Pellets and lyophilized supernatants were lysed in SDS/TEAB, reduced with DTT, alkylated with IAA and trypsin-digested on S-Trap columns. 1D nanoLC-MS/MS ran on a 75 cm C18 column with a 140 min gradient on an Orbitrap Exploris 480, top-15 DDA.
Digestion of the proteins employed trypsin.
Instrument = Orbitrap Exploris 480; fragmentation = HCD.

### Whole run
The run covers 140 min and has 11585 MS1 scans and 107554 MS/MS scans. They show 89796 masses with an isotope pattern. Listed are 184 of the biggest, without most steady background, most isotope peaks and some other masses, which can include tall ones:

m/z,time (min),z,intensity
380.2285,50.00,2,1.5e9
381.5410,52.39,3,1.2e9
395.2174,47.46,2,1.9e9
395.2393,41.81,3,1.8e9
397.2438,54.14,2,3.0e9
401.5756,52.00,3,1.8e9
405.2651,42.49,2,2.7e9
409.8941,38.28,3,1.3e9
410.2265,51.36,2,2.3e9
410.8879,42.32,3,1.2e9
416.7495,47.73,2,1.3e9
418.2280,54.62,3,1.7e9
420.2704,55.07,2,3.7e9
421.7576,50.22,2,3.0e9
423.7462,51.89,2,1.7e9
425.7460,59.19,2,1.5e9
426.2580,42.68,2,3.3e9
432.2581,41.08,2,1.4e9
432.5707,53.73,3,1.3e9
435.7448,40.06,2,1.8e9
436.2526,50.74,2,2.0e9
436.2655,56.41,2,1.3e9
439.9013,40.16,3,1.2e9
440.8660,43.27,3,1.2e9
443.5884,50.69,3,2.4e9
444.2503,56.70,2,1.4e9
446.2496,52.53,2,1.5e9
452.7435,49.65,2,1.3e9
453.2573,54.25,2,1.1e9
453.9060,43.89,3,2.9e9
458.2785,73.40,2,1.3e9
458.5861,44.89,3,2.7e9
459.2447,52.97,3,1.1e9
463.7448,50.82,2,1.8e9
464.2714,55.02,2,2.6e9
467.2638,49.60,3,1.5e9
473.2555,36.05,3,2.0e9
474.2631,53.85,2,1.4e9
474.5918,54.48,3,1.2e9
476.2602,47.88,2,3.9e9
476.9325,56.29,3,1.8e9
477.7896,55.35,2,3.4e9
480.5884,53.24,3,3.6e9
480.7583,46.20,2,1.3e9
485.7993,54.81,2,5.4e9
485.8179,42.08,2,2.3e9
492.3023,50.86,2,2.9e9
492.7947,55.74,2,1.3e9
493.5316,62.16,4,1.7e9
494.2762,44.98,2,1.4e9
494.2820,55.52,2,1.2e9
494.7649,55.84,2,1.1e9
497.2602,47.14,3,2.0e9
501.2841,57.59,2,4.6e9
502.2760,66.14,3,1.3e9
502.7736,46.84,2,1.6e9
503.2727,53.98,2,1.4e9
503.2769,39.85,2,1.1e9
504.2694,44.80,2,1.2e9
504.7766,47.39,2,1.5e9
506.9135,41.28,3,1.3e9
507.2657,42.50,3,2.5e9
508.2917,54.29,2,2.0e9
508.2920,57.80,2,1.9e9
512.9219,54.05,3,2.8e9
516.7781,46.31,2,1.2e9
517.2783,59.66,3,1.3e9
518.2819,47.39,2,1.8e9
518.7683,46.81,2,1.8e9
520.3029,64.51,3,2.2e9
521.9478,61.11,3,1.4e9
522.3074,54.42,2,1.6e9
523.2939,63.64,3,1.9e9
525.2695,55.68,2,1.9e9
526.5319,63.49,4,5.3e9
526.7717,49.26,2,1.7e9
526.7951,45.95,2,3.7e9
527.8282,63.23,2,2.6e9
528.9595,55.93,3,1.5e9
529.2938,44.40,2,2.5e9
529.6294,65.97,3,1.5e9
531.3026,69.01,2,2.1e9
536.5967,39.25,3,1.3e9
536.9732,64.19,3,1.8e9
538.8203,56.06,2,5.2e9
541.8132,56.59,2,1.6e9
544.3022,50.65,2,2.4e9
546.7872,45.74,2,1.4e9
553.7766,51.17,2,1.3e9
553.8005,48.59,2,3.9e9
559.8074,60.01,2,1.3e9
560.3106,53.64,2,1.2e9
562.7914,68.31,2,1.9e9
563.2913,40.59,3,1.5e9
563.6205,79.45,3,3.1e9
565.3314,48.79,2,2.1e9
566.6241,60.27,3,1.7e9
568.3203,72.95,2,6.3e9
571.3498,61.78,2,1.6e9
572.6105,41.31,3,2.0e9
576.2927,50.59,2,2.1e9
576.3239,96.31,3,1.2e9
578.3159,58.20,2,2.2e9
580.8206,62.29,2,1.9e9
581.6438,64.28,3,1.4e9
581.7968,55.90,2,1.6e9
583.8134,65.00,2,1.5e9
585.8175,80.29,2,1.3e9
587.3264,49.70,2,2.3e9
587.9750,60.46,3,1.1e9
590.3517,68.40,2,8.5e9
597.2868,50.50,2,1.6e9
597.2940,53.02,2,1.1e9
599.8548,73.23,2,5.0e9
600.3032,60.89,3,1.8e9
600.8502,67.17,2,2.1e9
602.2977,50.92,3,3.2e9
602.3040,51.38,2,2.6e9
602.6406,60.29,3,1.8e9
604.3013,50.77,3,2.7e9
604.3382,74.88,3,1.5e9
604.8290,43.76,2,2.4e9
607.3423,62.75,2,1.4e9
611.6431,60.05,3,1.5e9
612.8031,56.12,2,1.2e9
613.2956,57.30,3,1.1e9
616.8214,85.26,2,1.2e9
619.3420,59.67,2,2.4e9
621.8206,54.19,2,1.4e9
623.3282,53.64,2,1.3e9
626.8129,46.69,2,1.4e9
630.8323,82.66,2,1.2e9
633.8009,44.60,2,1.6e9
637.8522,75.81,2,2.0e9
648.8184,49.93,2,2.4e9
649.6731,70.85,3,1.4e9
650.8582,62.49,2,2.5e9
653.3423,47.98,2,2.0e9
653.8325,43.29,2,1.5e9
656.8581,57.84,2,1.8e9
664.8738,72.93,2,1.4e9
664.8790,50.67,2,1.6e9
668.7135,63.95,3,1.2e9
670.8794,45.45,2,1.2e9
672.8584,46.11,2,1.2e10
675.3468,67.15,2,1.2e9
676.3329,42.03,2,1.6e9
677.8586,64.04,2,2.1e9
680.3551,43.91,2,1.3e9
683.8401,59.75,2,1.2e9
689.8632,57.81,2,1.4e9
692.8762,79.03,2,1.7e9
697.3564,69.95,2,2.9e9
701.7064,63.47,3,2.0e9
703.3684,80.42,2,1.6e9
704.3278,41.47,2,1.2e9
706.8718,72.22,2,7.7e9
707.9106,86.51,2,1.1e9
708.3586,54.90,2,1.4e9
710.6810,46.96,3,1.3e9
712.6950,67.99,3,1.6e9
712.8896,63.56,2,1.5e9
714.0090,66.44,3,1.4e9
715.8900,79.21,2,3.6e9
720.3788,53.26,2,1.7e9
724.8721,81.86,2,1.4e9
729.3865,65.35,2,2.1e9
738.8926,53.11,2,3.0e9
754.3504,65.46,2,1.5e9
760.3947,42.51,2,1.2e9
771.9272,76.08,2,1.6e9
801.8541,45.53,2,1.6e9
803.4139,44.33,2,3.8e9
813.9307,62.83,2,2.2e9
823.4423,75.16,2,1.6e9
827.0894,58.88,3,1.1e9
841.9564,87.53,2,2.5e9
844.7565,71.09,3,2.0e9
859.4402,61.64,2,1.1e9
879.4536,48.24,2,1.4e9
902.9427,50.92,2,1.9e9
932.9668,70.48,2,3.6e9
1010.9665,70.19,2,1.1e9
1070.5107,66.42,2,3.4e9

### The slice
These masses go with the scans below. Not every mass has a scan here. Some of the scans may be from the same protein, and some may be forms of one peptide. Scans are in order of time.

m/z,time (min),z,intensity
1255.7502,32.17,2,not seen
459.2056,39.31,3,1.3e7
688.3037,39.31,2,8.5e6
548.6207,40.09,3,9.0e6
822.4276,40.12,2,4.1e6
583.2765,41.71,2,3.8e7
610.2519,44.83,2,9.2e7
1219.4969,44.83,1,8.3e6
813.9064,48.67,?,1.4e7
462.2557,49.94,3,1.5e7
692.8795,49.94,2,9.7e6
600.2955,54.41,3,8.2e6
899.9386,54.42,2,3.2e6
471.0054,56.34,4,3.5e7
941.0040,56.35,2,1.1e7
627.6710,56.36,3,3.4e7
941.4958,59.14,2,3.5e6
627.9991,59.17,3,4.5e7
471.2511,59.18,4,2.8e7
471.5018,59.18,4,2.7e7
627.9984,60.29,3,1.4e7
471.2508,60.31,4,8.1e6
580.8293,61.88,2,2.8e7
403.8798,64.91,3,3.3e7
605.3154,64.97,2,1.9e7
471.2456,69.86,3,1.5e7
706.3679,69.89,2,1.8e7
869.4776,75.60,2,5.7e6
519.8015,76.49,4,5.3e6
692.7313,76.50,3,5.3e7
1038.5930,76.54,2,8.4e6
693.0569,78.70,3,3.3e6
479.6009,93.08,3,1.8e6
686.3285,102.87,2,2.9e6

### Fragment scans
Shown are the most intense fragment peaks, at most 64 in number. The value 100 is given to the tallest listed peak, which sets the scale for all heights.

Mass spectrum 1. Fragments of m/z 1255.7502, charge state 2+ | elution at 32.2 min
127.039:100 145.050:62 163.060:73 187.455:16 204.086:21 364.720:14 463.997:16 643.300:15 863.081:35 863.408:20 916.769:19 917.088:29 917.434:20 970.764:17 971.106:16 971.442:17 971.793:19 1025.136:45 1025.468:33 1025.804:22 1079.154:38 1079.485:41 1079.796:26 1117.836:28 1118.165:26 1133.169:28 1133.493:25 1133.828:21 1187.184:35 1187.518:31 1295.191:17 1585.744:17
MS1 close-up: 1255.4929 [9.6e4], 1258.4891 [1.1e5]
Fragment annotation: no ion series assigned
ID: not identified

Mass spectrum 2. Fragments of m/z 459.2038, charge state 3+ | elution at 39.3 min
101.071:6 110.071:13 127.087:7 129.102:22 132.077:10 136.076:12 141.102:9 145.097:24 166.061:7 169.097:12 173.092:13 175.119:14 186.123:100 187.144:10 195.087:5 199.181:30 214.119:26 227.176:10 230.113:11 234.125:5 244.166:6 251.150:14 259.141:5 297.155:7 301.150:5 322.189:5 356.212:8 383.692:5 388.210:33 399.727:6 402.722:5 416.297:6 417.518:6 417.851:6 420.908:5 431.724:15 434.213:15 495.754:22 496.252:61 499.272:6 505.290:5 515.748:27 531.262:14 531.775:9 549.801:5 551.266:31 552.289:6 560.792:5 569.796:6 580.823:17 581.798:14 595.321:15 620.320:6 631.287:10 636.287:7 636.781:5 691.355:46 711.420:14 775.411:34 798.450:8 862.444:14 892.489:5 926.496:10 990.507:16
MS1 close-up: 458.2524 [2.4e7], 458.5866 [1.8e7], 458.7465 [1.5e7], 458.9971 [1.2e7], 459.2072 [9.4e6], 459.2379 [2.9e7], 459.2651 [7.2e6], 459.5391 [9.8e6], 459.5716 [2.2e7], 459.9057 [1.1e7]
Fragment annotation:
551.266 → y8^2
515.748 → y7^2
434.213 → y6^2
175.119 → y1
136.076 → immonium Y
631.287 → y9^2
101.071 → immonium Q
383.692 → y5^2
ID: NC[+57.0215]AYTQC[+57.0215]FRR (90%)
Likely interfering peptide: IHASSGTTGKPTVVGYTR (4+), giving b2 251.150, b3 322.189, b5 496.252, y5 595.321, y8 892.489

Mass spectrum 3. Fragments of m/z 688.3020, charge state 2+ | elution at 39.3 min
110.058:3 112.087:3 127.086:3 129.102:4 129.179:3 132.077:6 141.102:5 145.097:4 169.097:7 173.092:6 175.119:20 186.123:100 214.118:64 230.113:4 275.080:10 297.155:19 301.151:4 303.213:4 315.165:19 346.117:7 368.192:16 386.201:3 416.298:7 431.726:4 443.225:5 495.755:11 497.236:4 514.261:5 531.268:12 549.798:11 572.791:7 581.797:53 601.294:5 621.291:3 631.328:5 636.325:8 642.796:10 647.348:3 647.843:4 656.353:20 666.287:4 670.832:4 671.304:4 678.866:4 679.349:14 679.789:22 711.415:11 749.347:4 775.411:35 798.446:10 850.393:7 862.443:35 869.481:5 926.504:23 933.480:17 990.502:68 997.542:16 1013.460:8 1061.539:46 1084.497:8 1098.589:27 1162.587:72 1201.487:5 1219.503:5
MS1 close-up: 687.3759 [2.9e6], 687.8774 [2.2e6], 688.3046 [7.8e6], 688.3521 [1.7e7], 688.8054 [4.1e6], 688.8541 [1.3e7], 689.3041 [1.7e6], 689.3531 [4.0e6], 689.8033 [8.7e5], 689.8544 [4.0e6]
Fragment annotation:
679.789 → precursor-NH3^2
175.119 → y1
275.080 → b2
1013.460 → y7-NH3
1084.497 → y8-NH3
346.117 → b3
850.393 → y6-NH3
1201.487 → b9
749.347 → y5-NH3
621.291 → y4-NH3
112.087 → immonium R-NH3
ID: NC[+57.0215]AYTQC[+57.0215]FRR (90%)
Likely interfering peptide: NVTAGASPM[+15.9949]DIKR (2+), giving b2 214.118, y2 303.213, b3 315.165, b4 386.201, y3 416.298, b5 443.225, b6 514.261, b7 601.294, y6 775.411, y7 862.443, y8 933.480, y9 990.502, y10 1061.539, y11 1162.587

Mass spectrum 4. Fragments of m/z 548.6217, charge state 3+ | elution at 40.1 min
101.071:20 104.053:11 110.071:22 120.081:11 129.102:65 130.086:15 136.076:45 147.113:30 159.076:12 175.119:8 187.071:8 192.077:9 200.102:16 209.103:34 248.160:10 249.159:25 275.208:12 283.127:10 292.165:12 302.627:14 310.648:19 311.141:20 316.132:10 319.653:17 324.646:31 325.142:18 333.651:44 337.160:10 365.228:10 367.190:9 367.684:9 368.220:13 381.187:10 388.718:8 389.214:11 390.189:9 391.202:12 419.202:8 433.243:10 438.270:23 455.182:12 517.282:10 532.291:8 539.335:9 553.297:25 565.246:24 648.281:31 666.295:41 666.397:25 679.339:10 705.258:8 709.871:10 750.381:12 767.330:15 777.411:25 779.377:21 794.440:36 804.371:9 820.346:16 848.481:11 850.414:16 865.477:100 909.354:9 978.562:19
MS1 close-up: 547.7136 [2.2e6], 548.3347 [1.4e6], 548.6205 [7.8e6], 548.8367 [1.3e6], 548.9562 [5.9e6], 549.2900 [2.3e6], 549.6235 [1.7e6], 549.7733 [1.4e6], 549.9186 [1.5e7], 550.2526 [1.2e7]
Fragment annotation:
865.477 → y7
129.102 → y1-H2O
136.076 → immonium Y
333.651 → b6^2
666.295 → b6
794.440 → y6
209.103 → b2
324.646 → b6-H2O^2
648.281 → b6-H2O
147.113 → y1
553.297 → y4
777.411 → y6-NH3
565.246 → b5
438.270 → y3
110.071 → immonium H
779.377 → b7
101.071 → immonium Q
978.562 → y8
850.414 → b8
200.102 → int AQ
130.086 → y1-NH3
275.208 → y2
292.165 → int YK
389.214 → y6-NH3^2
283.127 → b5^2
433.243 → y7^2
337.160 → b3
709.871 → y12-NH3^2
381.187 → b7-H2O^2
390.189 → b7^2
388.718 → y6-H2O^2
ID: AHQNNTLAQLDYKK (99%)

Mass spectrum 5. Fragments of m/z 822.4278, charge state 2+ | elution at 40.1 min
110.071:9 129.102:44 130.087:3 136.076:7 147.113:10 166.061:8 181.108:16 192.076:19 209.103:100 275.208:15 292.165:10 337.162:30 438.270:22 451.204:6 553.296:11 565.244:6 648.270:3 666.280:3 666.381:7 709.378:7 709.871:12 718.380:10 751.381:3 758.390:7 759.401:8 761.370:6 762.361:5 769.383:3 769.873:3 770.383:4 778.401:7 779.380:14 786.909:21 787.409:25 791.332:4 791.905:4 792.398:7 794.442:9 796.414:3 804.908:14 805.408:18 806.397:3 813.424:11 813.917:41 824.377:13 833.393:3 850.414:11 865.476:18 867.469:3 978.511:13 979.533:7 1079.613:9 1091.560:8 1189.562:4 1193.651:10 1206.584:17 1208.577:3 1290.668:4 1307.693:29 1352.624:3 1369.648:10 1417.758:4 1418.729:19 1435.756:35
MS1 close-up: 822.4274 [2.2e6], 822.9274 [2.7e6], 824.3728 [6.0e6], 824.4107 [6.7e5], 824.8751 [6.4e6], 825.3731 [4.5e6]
The same neutral mass as scan 4, at another charge and at about the same time. Shared peaks include that scan's b7, b8, y1, y2, y3, y4, y6 and y7.
Fragment annotation:
209.103 → b2
129.102 → y1-H2O
813.917 → precursor-NH3^2
1435.756 → y12
337.162 → b3
1307.693 → y11
787.409 → y13^2 M+1
438.270 → y3
786.909 → y13^2
1418.729 → y12-NH3
865.476 → y7
1206.584 → b11
181.108 → a2
275.208 → y2
779.380 → b7
709.871 → y12-NH3^2
813.424 → precursor-H2O^2
850.414 → b8
553.296 → y4
718.380 → y12^2
292.165 → int YK
147.113 → y1
1193.651 → y10
1369.648 → b12
1079.613 → y9
794.442 → y6
110.071 → immonium H
1091.560 → b10
709.378 → y12-H2O^2
136.076 → immonium Y
666.381 → y5
778.401 → y13-NH3^2
451.204 → b4
565.244 → b5
761.370 → b7-H2O
1290.668 → y11-NH3
1189.562 → b11-NH3
130.087 → y1-NH3
751.381 → a7
833.393 → b8-NH3
1352.624 → b12-NH3
ID: AHQNNTLAQLDYKK (99%)

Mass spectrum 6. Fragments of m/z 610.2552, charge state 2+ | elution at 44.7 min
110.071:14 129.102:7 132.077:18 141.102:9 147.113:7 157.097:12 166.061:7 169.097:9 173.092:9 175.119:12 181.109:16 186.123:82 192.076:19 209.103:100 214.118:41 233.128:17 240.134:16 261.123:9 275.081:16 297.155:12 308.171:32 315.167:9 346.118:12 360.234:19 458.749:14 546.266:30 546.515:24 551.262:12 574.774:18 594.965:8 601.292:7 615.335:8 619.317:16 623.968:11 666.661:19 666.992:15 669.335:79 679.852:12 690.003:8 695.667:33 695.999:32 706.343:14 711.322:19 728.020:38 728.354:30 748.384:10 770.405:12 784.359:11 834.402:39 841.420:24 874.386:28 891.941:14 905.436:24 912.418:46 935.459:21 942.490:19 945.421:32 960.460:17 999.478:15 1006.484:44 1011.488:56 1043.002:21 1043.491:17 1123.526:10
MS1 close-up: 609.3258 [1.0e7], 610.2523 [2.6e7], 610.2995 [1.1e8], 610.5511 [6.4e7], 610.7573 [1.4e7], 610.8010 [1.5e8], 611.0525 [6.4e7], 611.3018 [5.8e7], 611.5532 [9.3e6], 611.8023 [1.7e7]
Relative to scan 3, the neutral mass is about 156.09 Da lighter. The peaks in common include scan 3's b2, b3 and y1.
Fragment annotation:
945.421 → y7
874.386 → y6
711.322 → y5
275.081 → b2
175.119 → y1
346.118 → b3
ID: NC[+57.0215]AYTQC[+57.0215]FR (90%)

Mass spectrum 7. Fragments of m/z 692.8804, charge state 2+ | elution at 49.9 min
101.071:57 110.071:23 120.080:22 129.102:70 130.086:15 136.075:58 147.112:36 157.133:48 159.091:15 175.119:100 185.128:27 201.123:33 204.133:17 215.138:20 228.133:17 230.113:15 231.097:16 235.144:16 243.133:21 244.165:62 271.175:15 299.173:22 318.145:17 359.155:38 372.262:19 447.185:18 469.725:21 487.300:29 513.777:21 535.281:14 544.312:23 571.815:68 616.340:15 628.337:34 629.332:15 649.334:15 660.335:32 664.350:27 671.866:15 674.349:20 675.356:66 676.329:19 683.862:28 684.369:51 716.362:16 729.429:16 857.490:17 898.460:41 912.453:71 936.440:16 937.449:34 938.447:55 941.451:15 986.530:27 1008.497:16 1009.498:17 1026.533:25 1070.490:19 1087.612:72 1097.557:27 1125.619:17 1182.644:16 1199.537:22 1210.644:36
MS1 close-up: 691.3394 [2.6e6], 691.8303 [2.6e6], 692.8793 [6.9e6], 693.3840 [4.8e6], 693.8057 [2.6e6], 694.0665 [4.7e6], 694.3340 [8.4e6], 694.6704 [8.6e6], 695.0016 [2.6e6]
Fragment annotation:
175.119 → y1
571.815 → y9^2
101.071 → immonium Q
684.369 → precursor-NH3^2
898.460 → b7
1210.644 → b10
487.300 → y4
683.862 → precursor-H2O^2
1097.557 → b9
986.530 → y8
1026.533 → b8
243.133 → b2
215.138 → a2
1125.619 → y9-NH3
857.490 → y7
1009.498 → b8-NH3
729.429 → y6
1182.644 → a10
1008.497 → b8-H2O
271.175 → y2-NH3
616.340 → y5
ID: LEREQLEQALR (99%)

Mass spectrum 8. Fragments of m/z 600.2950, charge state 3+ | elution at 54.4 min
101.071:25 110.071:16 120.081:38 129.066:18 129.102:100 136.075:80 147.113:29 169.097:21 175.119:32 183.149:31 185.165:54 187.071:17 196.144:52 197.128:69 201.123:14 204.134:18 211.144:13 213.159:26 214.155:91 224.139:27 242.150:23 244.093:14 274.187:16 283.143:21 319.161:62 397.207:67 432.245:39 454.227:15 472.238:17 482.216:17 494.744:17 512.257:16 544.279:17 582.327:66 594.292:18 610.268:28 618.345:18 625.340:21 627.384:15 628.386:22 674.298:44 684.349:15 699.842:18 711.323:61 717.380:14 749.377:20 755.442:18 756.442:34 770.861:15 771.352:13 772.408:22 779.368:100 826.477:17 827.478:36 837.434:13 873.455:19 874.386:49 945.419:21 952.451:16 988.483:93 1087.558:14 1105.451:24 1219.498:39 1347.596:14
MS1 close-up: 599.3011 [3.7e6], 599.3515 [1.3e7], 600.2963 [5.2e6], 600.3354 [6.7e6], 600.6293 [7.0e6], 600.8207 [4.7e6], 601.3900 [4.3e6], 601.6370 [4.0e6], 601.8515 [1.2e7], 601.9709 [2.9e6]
Against scan 6, this peptide measures about 579.37 Da heavier. Recurring here: that scan's y1, y5, y6 and y7.
Fragment annotation:
779.368 → y12^2
214.155 → a2
136.075 → immonium Y
711.323 → y5
874.386 → y6
674.298 → y10^2
1219.498 → y9
120.081 → immonium F
175.119 → y1
224.139 → b2-H2O
101.071 → a1
1105.451 → y8
242.150 → b2
945.419 → y7
594.292 → precursor-H2O^3
482.216 → y3
684.349 → int PIKNC[+57.0215]A
770.861 → y12-NH3^2
1347.596 → y10
837.434 → b7-NH3
ID: QLPIKNC[+57.0215]AYTQC[+57.0215]FR (99%)

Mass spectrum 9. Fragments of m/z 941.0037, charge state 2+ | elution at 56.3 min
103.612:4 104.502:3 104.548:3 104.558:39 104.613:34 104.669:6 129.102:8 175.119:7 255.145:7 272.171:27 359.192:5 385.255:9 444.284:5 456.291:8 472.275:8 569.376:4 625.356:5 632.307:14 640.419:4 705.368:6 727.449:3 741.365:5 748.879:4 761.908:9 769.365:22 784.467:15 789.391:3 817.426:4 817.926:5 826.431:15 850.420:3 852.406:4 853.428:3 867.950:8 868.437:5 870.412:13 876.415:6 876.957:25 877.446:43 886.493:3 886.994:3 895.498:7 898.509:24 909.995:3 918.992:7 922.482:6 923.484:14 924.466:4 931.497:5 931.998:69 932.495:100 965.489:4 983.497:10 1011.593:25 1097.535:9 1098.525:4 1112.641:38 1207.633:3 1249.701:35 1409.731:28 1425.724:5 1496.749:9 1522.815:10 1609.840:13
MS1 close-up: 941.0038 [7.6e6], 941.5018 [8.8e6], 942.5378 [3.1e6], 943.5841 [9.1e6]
Fragment annotation:
932.495 → precursor-NH3^2
931.998 → precursor-H2O^2
1112.641 → y11
1249.701 → y12
1409.731 → y13
272.171 → y2
876.957 → y16^2
1011.593 → y10
898.509 → y9
769.365 → b6
784.467 → y8
826.431 → y15^2
632.307 → b5
1609.840 → b15
870.412 → b7
1522.815 → y14
983.497 → b8
1496.749 → b14
761.908 → y14^2
385.255 → y3
1097.535 → b9
456.291 → y4
867.950 → y16-H2O^2
472.275 → b4
175.119 → y1
255.145 → y2-NH3
705.368 → y13^2
868.437 → y16-NH3^2
741.365 → a6
359.192 → b3
817.926 → y15-NH3^2
1425.724 → b13
444.284 → a4
625.356 → y12^2
852.406 → b7-H2O
748.879 → b14^2
640.419 → y6
569.376 → y5
965.489 → b8-H2O
817.426 → y15-H2O^2
727.449 → y7
ID: KTELC[+57.0215]HTLNGSALALPR (99%)

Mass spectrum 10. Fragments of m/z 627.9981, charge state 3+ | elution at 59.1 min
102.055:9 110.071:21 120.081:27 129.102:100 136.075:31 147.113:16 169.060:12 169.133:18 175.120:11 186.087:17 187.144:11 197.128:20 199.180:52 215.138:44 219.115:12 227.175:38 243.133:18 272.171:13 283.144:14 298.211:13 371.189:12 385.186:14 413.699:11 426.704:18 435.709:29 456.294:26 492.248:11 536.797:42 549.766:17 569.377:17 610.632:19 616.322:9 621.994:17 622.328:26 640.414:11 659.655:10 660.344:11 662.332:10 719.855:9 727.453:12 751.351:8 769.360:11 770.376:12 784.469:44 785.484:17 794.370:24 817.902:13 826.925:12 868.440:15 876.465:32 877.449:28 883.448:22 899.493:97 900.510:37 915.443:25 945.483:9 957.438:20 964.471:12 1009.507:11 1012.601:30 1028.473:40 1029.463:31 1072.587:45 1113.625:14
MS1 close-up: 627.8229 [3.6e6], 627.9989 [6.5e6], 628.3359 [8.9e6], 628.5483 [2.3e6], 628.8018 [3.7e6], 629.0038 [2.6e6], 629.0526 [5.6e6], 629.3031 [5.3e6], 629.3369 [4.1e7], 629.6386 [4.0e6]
Against scan 9, the neutral mass is about 0.98 Da heavier. Shared peaks include scan 9's b6, y1, y2, y4, y5, y6, y7 and y8. Moved by the same mass, divided by the ion's charge: that scan's y9 to 899.493, y11 to 1113.625, y15^2 to 826.925, y16^2 to 877.449.
Fragment annotation:
899.493 → y9
784.469 → y8
435.709 → b7^2
877.449 → y16^2
622.328 → precursor-NH3^3
456.294 → y4
110.071 → immonium H
426.704 → b7-H2O^2
569.377 → y5
621.994 → precursor-H2O^3
549.766 → b9^2
868.440 → y16-H2O^2
385.186 → b6^2
1113.625 → y11
272.171 → y2
298.211 → int LAL
727.453 → y7
826.925 → y15^2
175.120 → y1
769.360 → b6
640.414 → y6
492.248 → b8^2
102.055 → immonium E
751.351 → b6-H2O
ID: KTELC[+57.0215]HTLN[+0.9840]GSALALPR (99%)

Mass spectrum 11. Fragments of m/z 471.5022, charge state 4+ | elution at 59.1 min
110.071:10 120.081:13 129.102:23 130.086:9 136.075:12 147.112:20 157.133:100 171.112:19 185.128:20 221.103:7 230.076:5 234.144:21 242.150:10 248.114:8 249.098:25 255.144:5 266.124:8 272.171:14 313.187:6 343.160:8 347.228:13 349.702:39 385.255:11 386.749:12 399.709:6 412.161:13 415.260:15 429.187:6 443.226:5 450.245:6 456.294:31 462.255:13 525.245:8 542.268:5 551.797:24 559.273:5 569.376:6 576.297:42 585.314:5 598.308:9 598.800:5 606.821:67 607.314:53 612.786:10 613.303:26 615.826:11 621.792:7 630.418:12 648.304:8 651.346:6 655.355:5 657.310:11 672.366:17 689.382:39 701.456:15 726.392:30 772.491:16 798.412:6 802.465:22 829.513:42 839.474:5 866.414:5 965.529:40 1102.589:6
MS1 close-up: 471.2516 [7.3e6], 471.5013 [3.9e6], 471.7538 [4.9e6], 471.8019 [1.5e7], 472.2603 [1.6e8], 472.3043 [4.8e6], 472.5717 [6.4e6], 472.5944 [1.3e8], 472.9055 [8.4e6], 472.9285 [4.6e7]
Fragment annotation:
456.294 → y4
272.171 → y2
385.255 → y3
657.310 → b12^2
612.786 → b11-H2O^2
110.071 → immonium H
648.304 → b12-H2O^2
621.792 → b11^2
450.245 → y9^2
569.376 → y5
255.144 → y2-NH3
ID: KTELC[+57.0215]HTLN[+0.9840]GSALALPR with an M+1 precursor (75%)

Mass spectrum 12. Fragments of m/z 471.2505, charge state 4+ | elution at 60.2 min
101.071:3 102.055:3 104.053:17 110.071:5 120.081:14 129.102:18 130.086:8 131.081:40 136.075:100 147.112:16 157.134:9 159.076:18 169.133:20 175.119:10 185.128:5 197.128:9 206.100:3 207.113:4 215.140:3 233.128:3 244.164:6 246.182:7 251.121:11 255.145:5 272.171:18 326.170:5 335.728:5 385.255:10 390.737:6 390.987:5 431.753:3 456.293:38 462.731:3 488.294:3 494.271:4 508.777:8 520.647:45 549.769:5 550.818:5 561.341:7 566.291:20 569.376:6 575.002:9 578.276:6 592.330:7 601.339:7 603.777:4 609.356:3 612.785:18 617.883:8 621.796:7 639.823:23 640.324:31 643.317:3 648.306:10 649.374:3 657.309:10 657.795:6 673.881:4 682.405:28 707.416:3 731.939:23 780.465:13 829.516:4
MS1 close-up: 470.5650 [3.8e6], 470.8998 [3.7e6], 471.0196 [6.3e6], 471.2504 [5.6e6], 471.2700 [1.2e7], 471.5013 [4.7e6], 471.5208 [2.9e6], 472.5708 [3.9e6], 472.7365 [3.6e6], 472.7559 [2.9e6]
Same neutral mass as scan 10, at another charge. Shared peaks include that scan's b9^2, y1, y2, y4 and y5.
Fragment annotation:
456.293 → y4
272.171 → y2
612.785 → b11-H2O^2
657.309 → b12^2
385.255 → y3
648.306 → b12-H2O^2
175.119 → y1
621.796 → b11^2
569.376 → y5
578.276 → b10^2
255.145 → y2-NH3
110.071 → immonium H
549.769 → b9^2
102.055 → immonium E
ID: KTELC[+57.0215]HTLN[+0.9840]GSALALPR (85%)

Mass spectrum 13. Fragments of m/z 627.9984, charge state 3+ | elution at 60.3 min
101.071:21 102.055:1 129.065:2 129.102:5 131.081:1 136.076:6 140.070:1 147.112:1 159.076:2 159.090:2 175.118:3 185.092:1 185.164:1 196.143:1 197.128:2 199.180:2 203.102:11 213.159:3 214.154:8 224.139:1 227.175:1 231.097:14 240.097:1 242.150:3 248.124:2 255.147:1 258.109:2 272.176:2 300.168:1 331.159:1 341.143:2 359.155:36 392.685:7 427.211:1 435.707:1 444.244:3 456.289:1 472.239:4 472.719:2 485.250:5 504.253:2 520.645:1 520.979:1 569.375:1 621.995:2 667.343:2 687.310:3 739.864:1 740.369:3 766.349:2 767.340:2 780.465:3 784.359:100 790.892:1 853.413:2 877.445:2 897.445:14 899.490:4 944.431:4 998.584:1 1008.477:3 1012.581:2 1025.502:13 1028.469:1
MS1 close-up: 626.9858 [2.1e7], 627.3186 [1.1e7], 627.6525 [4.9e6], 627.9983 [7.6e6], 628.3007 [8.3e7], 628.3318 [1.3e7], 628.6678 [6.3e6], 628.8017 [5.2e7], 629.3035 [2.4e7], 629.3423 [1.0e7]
The same neutral mass as scan 12, at another charge and at about the same time. The peaks in common include scan 12's y1, y2, y4 and y5.
Fragment annotation:
899.490 → y9
175.118 → y1
740.369 → b14-H2O^2
272.176 → y2
1012.581 → y10
877.445 → y16^2
621.995 → precursor-H2O^3
102.055 → immonium E
435.707 → b7^2
456.289 → y4
255.147 → y2-NH3
569.375 → y5
ID: KTELC[+57.0215]HTLN[+0.9840]GSALALPR (75%)

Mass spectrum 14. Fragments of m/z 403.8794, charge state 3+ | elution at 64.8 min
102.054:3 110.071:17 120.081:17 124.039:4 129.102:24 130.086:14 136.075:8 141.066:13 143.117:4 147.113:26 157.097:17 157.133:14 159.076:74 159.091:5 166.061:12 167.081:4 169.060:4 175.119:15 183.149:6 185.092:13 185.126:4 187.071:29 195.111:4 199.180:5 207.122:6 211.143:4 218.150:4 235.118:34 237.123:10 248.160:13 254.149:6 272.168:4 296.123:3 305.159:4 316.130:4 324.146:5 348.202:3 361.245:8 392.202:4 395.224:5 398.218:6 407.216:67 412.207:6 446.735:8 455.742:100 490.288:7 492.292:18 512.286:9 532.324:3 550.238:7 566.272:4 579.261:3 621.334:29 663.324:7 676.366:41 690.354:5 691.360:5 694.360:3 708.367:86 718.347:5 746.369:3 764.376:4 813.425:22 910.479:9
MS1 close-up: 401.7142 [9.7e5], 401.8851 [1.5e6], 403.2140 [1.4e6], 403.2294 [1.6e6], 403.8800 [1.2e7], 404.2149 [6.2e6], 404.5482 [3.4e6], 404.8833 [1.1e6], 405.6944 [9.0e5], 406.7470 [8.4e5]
Fragment annotation:
455.742 → y7^2
159.076 → a2
407.216 → y6^2
676.366 → y5
235.118 → int PH
187.071 → b2
147.113 → y1
129.102 → y1-H2O
813.425 → y6
110.071 → immonium H
130.086 → y1-NH3
157.133 → int AL-CO
248.160 → y2
910.479 → y7
512.286 → y8^2
446.735 → y7-H2O^2
361.245 → y3
663.324 → int PHWEL
550.238 → int PHWE
490.288 → y4
183.149 → int LP-CO
159.091 → immonium W
324.146 → int HW
211.143 → int LP
185.126 → int AL
764.376 → int PHWELT
316.130 → int WE
566.272 → int HWEL
169.060 → b2-H2O
102.054 → immonium E
348.202 → int LPH
ID: DALPHWELTK (99%)

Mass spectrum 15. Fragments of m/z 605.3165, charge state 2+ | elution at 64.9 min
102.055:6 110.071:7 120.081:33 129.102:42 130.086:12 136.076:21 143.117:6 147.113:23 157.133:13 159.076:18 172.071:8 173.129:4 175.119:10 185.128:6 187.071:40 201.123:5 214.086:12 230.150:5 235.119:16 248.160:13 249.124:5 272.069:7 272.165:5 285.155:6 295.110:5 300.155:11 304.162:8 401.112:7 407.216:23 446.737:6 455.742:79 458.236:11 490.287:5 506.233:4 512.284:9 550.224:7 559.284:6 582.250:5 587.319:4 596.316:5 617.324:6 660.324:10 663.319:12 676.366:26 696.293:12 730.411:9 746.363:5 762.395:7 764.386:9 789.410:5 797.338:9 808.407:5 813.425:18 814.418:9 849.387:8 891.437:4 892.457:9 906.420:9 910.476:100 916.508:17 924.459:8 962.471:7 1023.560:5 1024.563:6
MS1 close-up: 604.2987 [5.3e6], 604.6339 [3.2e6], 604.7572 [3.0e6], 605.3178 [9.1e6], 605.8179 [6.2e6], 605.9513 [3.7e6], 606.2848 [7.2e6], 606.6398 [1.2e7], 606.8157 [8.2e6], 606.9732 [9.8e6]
The same neutral mass as scan 14, in a different charge state and at about the same time. The peaks in common include scan 14's y2, y4, y5, y6, y6^2, y7, y7^2 and y8^2.
Fragment annotation:
910.476 → y7
455.742 → y7^2
129.102 → y1-H2O
187.071 → b2
676.366 → y5
147.113 → y1
407.216 → y6^2
813.425 → y6
159.076 → a2
235.119 → int PH
157.133 → int AL-CO
248.160 → y2
130.086 → y1-NH3
300.155 → b3
512.284 → y8^2
849.387 → b7
962.471 → b8
110.071 → immonium H
446.737 → y7-H2O^2
1024.563 → y8 M+1
102.055 → immonium E
185.128 → int AL
490.287 → y4
1023.560 → y8
596.316 → precursor-H2O^2
230.150 → y2-H2O
ID: DALPHWELTK (99%)

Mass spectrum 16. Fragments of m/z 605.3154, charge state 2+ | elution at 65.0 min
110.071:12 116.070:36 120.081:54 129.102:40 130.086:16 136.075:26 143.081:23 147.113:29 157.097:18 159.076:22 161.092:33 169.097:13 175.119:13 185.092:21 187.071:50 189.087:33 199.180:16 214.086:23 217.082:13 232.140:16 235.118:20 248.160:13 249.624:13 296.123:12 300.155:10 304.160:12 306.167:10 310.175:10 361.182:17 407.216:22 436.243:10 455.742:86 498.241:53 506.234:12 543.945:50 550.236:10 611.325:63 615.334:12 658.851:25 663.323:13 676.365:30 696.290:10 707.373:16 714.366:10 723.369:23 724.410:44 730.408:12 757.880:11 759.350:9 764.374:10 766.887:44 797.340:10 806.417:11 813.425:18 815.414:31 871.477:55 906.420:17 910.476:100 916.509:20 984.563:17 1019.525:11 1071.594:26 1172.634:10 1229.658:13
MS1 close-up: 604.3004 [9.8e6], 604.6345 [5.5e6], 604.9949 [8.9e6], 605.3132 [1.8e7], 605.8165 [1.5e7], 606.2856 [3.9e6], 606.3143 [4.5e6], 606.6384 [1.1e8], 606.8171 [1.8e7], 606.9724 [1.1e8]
Same neutral mass as scan 14, at another charge and at about the same time. Shared peaks include that scan's b2, y1, y2, y5, y6, y6^2, y7 and y7^2.
Fragment annotation:
910.476 → y7
455.742 → y7^2
187.071 → b2
129.102 → y1-H2O
676.365 → y5
147.113 → y1
159.076 → a2
407.216 → y6^2
813.425 → y6
130.086 → y1-NH3
663.323 → int PHWEL
248.160 → y2
110.071 → immonium H
764.374 → int PHWELT
550.236 → int PHWE
300.155 → b3
ID: DALPHWELTK (99%)

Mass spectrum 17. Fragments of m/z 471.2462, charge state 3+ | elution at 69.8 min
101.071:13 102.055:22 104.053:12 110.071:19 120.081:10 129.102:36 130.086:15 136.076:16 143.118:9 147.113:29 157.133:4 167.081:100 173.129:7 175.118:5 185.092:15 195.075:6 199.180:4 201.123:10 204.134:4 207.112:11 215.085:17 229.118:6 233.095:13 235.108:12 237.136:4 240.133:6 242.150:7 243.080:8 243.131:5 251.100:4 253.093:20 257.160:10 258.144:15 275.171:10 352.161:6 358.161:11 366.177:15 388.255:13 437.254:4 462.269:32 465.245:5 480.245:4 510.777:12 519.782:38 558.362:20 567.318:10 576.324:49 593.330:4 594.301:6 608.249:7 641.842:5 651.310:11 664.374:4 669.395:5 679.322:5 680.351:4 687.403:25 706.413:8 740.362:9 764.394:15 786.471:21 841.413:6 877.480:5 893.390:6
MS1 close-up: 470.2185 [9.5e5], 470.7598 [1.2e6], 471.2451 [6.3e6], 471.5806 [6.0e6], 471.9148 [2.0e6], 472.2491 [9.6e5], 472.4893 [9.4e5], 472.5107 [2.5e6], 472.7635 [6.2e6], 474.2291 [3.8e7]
Fragment annotation:
576.324 → y10^2
519.782 → y9^2
129.102 → y1-H2O
462.269 → y8^2
147.113 → y1
687.403 → y6
102.055 → a1
786.471 → y7
253.093 → int DH
558.362 → y5
110.071 → immonium H
366.177 → int LDH
130.086 → y1-NH3
258.144 → y2-NH3
233.095 → a2
101.071 → immonium Q
388.255 → y3
104.053 → immonium M
510.777 → y9-H2O^2
567.318 → y10-H2O^2
201.123 → int LD-CO
275.171 → y2
257.160 → y2-H2O
243.080 → b2-H2O
608.249 → b5-H2O
242.150 → int LQ
352.161 → int DHV
229.118 → int LD
641.842 → y11^2
465.245 → precursor-H2O^3
669.395 → y6-H2O
237.136 → int HV
ID: EMLDHVEGLLQK (99%)

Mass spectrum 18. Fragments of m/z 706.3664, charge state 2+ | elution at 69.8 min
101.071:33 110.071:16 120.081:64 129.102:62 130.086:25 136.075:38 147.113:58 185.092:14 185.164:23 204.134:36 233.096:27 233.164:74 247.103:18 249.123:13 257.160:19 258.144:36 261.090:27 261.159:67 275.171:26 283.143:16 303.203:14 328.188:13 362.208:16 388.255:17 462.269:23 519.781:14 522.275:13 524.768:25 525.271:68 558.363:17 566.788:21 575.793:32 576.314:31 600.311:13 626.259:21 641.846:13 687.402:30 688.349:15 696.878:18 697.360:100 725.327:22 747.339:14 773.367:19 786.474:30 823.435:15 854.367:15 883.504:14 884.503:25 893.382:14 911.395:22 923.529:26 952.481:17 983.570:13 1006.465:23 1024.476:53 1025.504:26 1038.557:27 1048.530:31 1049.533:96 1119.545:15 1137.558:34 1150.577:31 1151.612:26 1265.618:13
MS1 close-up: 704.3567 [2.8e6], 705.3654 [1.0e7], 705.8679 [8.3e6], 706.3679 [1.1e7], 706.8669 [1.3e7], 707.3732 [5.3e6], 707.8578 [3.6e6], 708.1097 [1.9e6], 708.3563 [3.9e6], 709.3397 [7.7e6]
The same neutral mass as scan 17, in a different charge state and at about the same time. Shared peaks include scan 17's y2, y3, y5, y6, y7, y8^2, y9^2 and y11^2.
Fragment annotation:
697.360 → precursor-H2O^2
129.102 → y1-H2O
147.113 → y1
1024.476 → b9
258.144 → y2-NH3
1137.558 → b10
101.071 → immonium Q
786.474 → y7
687.402 → y6
261.090 → b2
233.096 → a2
1038.557 → y9
275.171 → y2
923.529 → y8
130.086 → y1-NH3
1006.465 → b9-H2O
462.269 → y8^2
911.395 → b8
725.327 → b6
626.259 → b5
257.160 → y2-H2O
558.363 → y5
388.255 → y3
110.071 → immonium H
854.367 → b7
1119.545 → b10-H2O
519.781 → y9^2
893.382 → b8-H2O
1265.618 → b11
641.846 → y11^2
ID: EMLDHVEGLLQK (99%)

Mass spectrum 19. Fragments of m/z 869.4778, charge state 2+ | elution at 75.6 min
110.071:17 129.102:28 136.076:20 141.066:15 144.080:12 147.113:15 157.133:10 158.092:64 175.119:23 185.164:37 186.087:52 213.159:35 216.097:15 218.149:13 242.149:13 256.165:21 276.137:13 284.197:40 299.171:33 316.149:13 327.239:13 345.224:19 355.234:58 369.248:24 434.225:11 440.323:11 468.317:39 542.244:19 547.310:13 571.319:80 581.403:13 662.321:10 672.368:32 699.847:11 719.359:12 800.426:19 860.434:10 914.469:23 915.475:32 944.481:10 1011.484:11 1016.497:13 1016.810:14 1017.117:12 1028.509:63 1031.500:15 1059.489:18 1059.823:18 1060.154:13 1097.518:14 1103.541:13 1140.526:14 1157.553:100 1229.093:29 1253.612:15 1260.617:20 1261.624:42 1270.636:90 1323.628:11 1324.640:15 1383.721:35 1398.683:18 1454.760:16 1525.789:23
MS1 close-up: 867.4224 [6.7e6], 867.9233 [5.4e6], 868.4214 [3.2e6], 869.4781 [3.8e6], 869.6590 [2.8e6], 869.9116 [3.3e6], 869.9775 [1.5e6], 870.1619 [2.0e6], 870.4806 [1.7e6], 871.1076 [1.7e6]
Fragment annotation:
1157.553 → y10
1270.636 → y11
571.319 → y5
158.092 → y1-NH3
1028.509 → y9
355.234 → b4
284.197 → b3
468.317 → b5
185.164 → a2
213.159 → b2
1383.721 → y12
672.368 → y6
369.248 → int AALL
914.469 → y8
175.119 → y1
1525.789 → y14
256.165 → int AAL
800.426 → y7
345.224 → y3
1454.760 → y13
1253.612 → y11-NH3
1140.526 → y10-NH3
327.239 → a4
242.149 → int VAA
581.403 → b6
1011.484 → y9-NH3
440.323 → a5
ID: IVAALLENNQTPEGIR (99%)

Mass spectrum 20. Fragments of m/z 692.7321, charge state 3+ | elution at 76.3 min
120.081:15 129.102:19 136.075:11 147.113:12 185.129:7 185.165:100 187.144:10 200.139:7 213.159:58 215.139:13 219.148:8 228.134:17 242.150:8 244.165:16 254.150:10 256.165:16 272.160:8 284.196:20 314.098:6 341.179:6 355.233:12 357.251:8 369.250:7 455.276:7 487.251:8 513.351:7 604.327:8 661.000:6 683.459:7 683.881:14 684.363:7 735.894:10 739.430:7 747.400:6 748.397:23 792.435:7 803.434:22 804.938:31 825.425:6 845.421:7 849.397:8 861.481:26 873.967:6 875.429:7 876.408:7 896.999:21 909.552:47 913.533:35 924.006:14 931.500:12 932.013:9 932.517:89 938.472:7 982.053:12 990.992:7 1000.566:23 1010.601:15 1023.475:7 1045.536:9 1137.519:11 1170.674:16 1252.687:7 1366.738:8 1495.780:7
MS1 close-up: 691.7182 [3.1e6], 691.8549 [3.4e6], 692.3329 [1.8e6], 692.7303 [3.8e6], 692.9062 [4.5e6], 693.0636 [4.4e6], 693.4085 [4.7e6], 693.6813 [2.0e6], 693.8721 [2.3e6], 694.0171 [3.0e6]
Against scan 19, the neutral mass is about 338.23 Da heavier. Shared peaks include scan 19's b2, b3 and b4. Moved by the same mass: scan 19's y1 to 513.351 (y4 here), y3 to 683.459 (y6 here), y5 to 909.552 (y8 here), y6 to 1010.601 (y9 here), y8 to 1252.687 (y11 here).
Fragment annotation:
185.165 → a2
932.517 → y17^2
213.159 → b2
909.552 → y8
804.938 → y14^2
861.481 → y15^2
748.397 → y13^2
896.999 → y16^2
284.196 → b3
129.102 → y1-H2O
256.165 → int AAL
244.165 → y2
1010.601 → y9
683.881 → y12^2
924.006 → y17-NH3^2
355.233 → b4
982.053 → y18^2
147.113 → y1
357.251 → y3
242.150 → int VAA
1366.738 → y12
513.351 → y4
683.459 → y6
185.129 → int AL
455.276 → y8^2
1495.780 → y13
1252.687 → y11
369.250 → int AALL
ID: IVAALLENNQTPEGIRIPK (99%)
Likely interfering peptide: ITGLSPVISIEQK (2+), giving b2 215.139, b3 272.160, y5 604.327, y8 913.533, y9 1000.566, y11 1170.674

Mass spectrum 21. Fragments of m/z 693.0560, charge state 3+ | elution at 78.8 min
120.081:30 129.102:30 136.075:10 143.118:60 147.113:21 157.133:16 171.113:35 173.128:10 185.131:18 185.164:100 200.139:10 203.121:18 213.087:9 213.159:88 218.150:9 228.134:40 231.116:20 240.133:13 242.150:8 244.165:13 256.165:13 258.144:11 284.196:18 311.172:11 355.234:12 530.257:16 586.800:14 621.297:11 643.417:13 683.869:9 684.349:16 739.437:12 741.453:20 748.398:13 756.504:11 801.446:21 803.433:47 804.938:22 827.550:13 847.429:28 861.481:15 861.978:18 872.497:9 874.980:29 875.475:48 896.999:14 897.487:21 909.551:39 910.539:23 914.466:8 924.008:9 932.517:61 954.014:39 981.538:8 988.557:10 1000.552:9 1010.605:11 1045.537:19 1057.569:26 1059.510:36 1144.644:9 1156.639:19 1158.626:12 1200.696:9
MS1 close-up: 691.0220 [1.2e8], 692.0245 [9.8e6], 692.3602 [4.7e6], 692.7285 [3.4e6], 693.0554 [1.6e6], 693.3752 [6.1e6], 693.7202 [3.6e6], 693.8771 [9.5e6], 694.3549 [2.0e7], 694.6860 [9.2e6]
Fragment annotation:
185.164 → a2
213.159 → b2
932.517 → y17^2
909.551 → y8
129.102 → y1-H2O
804.938 → y14^2
147.113 → y1
284.196 → b3
861.978 → y15^2 M+1
861.481 → y15^2
896.999 → y16^2
256.165 → int AAL
748.398 → y13^2
244.165 → y2
355.234 → b4
1010.605 → y9
683.869 → y12^2
924.008 → y17-NH3^2
242.150 → int VAA
ID: IVAALLENNQTPEGIRIPK with an M+1 precursor (85%)

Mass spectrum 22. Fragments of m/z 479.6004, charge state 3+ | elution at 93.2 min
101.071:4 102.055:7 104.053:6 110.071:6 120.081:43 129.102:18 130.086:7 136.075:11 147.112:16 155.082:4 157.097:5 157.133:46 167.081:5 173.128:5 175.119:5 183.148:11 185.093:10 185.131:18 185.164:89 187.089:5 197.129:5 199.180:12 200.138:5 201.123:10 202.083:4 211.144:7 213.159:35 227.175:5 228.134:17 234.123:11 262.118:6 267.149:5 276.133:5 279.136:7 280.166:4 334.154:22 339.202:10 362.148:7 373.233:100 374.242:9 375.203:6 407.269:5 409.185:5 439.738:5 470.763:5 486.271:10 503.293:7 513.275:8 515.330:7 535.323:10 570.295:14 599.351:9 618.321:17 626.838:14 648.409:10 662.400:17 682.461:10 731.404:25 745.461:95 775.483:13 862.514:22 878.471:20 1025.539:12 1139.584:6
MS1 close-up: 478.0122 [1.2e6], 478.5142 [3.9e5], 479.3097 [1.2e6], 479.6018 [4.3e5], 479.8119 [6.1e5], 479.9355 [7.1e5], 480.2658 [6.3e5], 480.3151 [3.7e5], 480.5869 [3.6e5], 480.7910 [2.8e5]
Fragment annotation:
157.133 → a2
120.081 → immonium F
731.404 → y6
878.471 → y7
129.102 → y1-H2O
185.131 → b2
618.321 → y5
147.112 → y1
626.838 → y10^2
570.295 → y9^2
1025.539 → y8
486.271 → y4-NH3
513.275 → y8^2
503.293 → y4
102.055 → immonium E
130.086 → y1-NH3
375.203 → int INF
1139.584 → y9
409.185 → int NFF
439.738 → y7^2
ID: ALINFFLDEARK (99%)

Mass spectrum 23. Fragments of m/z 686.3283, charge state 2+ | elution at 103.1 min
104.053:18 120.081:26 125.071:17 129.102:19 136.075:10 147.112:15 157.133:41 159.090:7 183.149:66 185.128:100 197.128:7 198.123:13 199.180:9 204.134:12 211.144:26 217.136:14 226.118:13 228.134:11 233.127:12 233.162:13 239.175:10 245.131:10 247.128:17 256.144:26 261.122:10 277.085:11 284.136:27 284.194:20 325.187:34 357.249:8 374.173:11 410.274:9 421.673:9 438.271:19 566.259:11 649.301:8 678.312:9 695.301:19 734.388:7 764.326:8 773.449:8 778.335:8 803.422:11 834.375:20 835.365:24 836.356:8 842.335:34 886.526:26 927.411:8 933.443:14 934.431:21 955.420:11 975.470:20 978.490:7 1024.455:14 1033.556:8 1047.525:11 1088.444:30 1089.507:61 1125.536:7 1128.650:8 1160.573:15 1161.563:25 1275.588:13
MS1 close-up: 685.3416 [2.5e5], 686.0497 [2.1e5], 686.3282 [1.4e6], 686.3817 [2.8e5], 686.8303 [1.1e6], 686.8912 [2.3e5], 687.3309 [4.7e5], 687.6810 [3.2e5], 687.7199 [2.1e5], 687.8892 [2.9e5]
Fragment annotation:
185.128 → b2
157.133 → a2
1088.444 → y9
120.081 → immonium F
284.194 → b3
695.301 → int PYTGFE
104.053 → immonium M
247.128 → y2
1024.455 → y9-CH4SO
566.259 → int PYTGF
136.075 → immonium Y
927.411 → y8-CH4SO
1125.536 → b10
978.490 → b9
ID: ALVPYTGFEM[+15.9949]ID (90%)

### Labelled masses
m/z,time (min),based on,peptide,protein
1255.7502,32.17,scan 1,unknown,-
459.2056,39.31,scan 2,NC[+57.0215]AYTQC[+57.0215]FRR,Serine--tRNA ligase (A0A412P6T2)
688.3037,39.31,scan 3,NC[+57.0215]AYTQC[+57.0215]FRR,Serine--tRNA ligase (A0A412P6T2)
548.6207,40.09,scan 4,AHQNNTLAQLDYKK,TolC family protein (A0AB37MEF0)
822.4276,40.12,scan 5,AHQNNTLAQLDYKK,TolC family protein (A0AB37MEF0)
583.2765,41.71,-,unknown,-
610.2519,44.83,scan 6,NC[+57.0215]AYTQC[+57.0215]FR,Serine--tRNA ligase (A0A412P6T2)
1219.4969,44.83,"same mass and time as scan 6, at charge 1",NC[+57.0215]AYTQC[+57.0215]FR,Serine--tRNA ligase (A0A412P6T2)
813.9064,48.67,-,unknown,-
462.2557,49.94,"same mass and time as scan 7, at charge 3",LEREQLEQALR,TolC family protein (A0AB37MEF0)
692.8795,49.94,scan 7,LEREQLEQALR,TolC family protein (A0AB37MEF0)
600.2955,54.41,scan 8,QLPIKNC[+57.0215]AYTQC[+57.0215]FR,Serine--tRNA ligase (A0A412P6T2)
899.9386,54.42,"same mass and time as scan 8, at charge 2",QLPIKNC[+57.0215]AYTQC[+57.0215]FR,Serine--tRNA ligase (A0A412P6T2)
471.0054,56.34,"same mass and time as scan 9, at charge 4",KTELC[+57.0215]HTLNGSALALPR,Serine--tRNA ligase (A0A412P6T2)
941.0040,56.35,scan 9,KTELC[+57.0215]HTLNGSALALPR,Serine--tRNA ligase (A0A412P6T2)
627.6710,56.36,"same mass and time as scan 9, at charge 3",KTELC[+57.0215]HTLNGSALALPR,Serine--tRNA ligase (A0A412P6T2)
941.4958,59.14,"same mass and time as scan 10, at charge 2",KTELC[+57.0215]HTLN[+0.9840]GSALALPR,Serine--tRNA ligase (A0A412P6T2)
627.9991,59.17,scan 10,KTELC[+57.0215]HTLN[+0.9840]GSALALPR,Serine--tRNA ligase (A0A412P6T2)
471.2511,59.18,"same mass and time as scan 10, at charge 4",KTELC[+57.0215]HTLN[+0.9840]GSALALPR,Serine--tRNA ligase (A0A412P6T2)
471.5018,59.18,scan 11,KTELC[+57.0215]HTLN[+0.9840]GSALALPR with an M+1 precursor (uncertain),"Serine--tRNA ligase (A0A412P6T2), if the peptide is right"
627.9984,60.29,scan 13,KTELC[+57.0215]HTLN[+0.9840]GSALALPR (uncertain),"Serine--tRNA ligase (A0A412P6T2), if the peptide is right"
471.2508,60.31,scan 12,KTELC[+57.0215]HTLN[+0.9840]GSALALPR,Serine--tRNA ligase (A0A412P6T2)
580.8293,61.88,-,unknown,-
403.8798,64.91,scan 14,DALPHWELTK,Serine--tRNA ligase (A0A412P6T2)
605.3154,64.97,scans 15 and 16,DALPHWELTK,Serine--tRNA ligase (A0A412P6T2)
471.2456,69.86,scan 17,EMLDHVEGLLQK,Serine--tRNA ligase (A0A412P6T2)
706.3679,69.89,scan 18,EMLDHVEGLLQK,Serine--tRNA ligase (A0A412P6T2)
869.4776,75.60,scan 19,IVAALLENNQTPEGIR,Serine--tRNA ligase (A0A412P6T2)
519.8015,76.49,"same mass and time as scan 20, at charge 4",IVAALLENNQTPEGIRIPK,Serine--tRNA ligase (A0A412P6T2)
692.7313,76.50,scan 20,IVAALLENNQTPEGIRIPK,Serine--tRNA ligase (A0A412P6T2)
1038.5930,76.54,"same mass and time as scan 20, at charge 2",IVAALLENNQTPEGIRIPK,Serine--tRNA ligase (A0A412P6T2)
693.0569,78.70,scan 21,IVAALLENNQTPEGIRIPK with an M+1 precursor,Serine--tRNA ligase (A0A412P6T2)
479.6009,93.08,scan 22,ALINFFLDEARK,Serine--tRNA ligase (A0A412P6T2)
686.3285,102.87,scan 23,ALVPYTGFEM[+15.9949]ID,Serine--tRNA ligase (A0A412P6T2)

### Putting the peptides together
- Scans 2, 3, 6, 8, 9, 10, 12, 14, 15, 16, 17, 18, 19, 20, 21, 22 and 23: 10 peptides of Serine--tRNA ligase (DWX27_15105, A0A412P6T2, Bacteroides intestinalis). These scans cover residues 140-149, 180-191, 252-266, 304-315 and 377-424 of its 424 residues. Scans 11 and 13 may belong here too.
- Scans 4, 5 and 7: 2 peptides of TolC family protein (DWZ32_08865, A0AB37MEF0, Bacteroides intestinalis). These scans cover residues 264-277 and 343-353 of its 441 residues.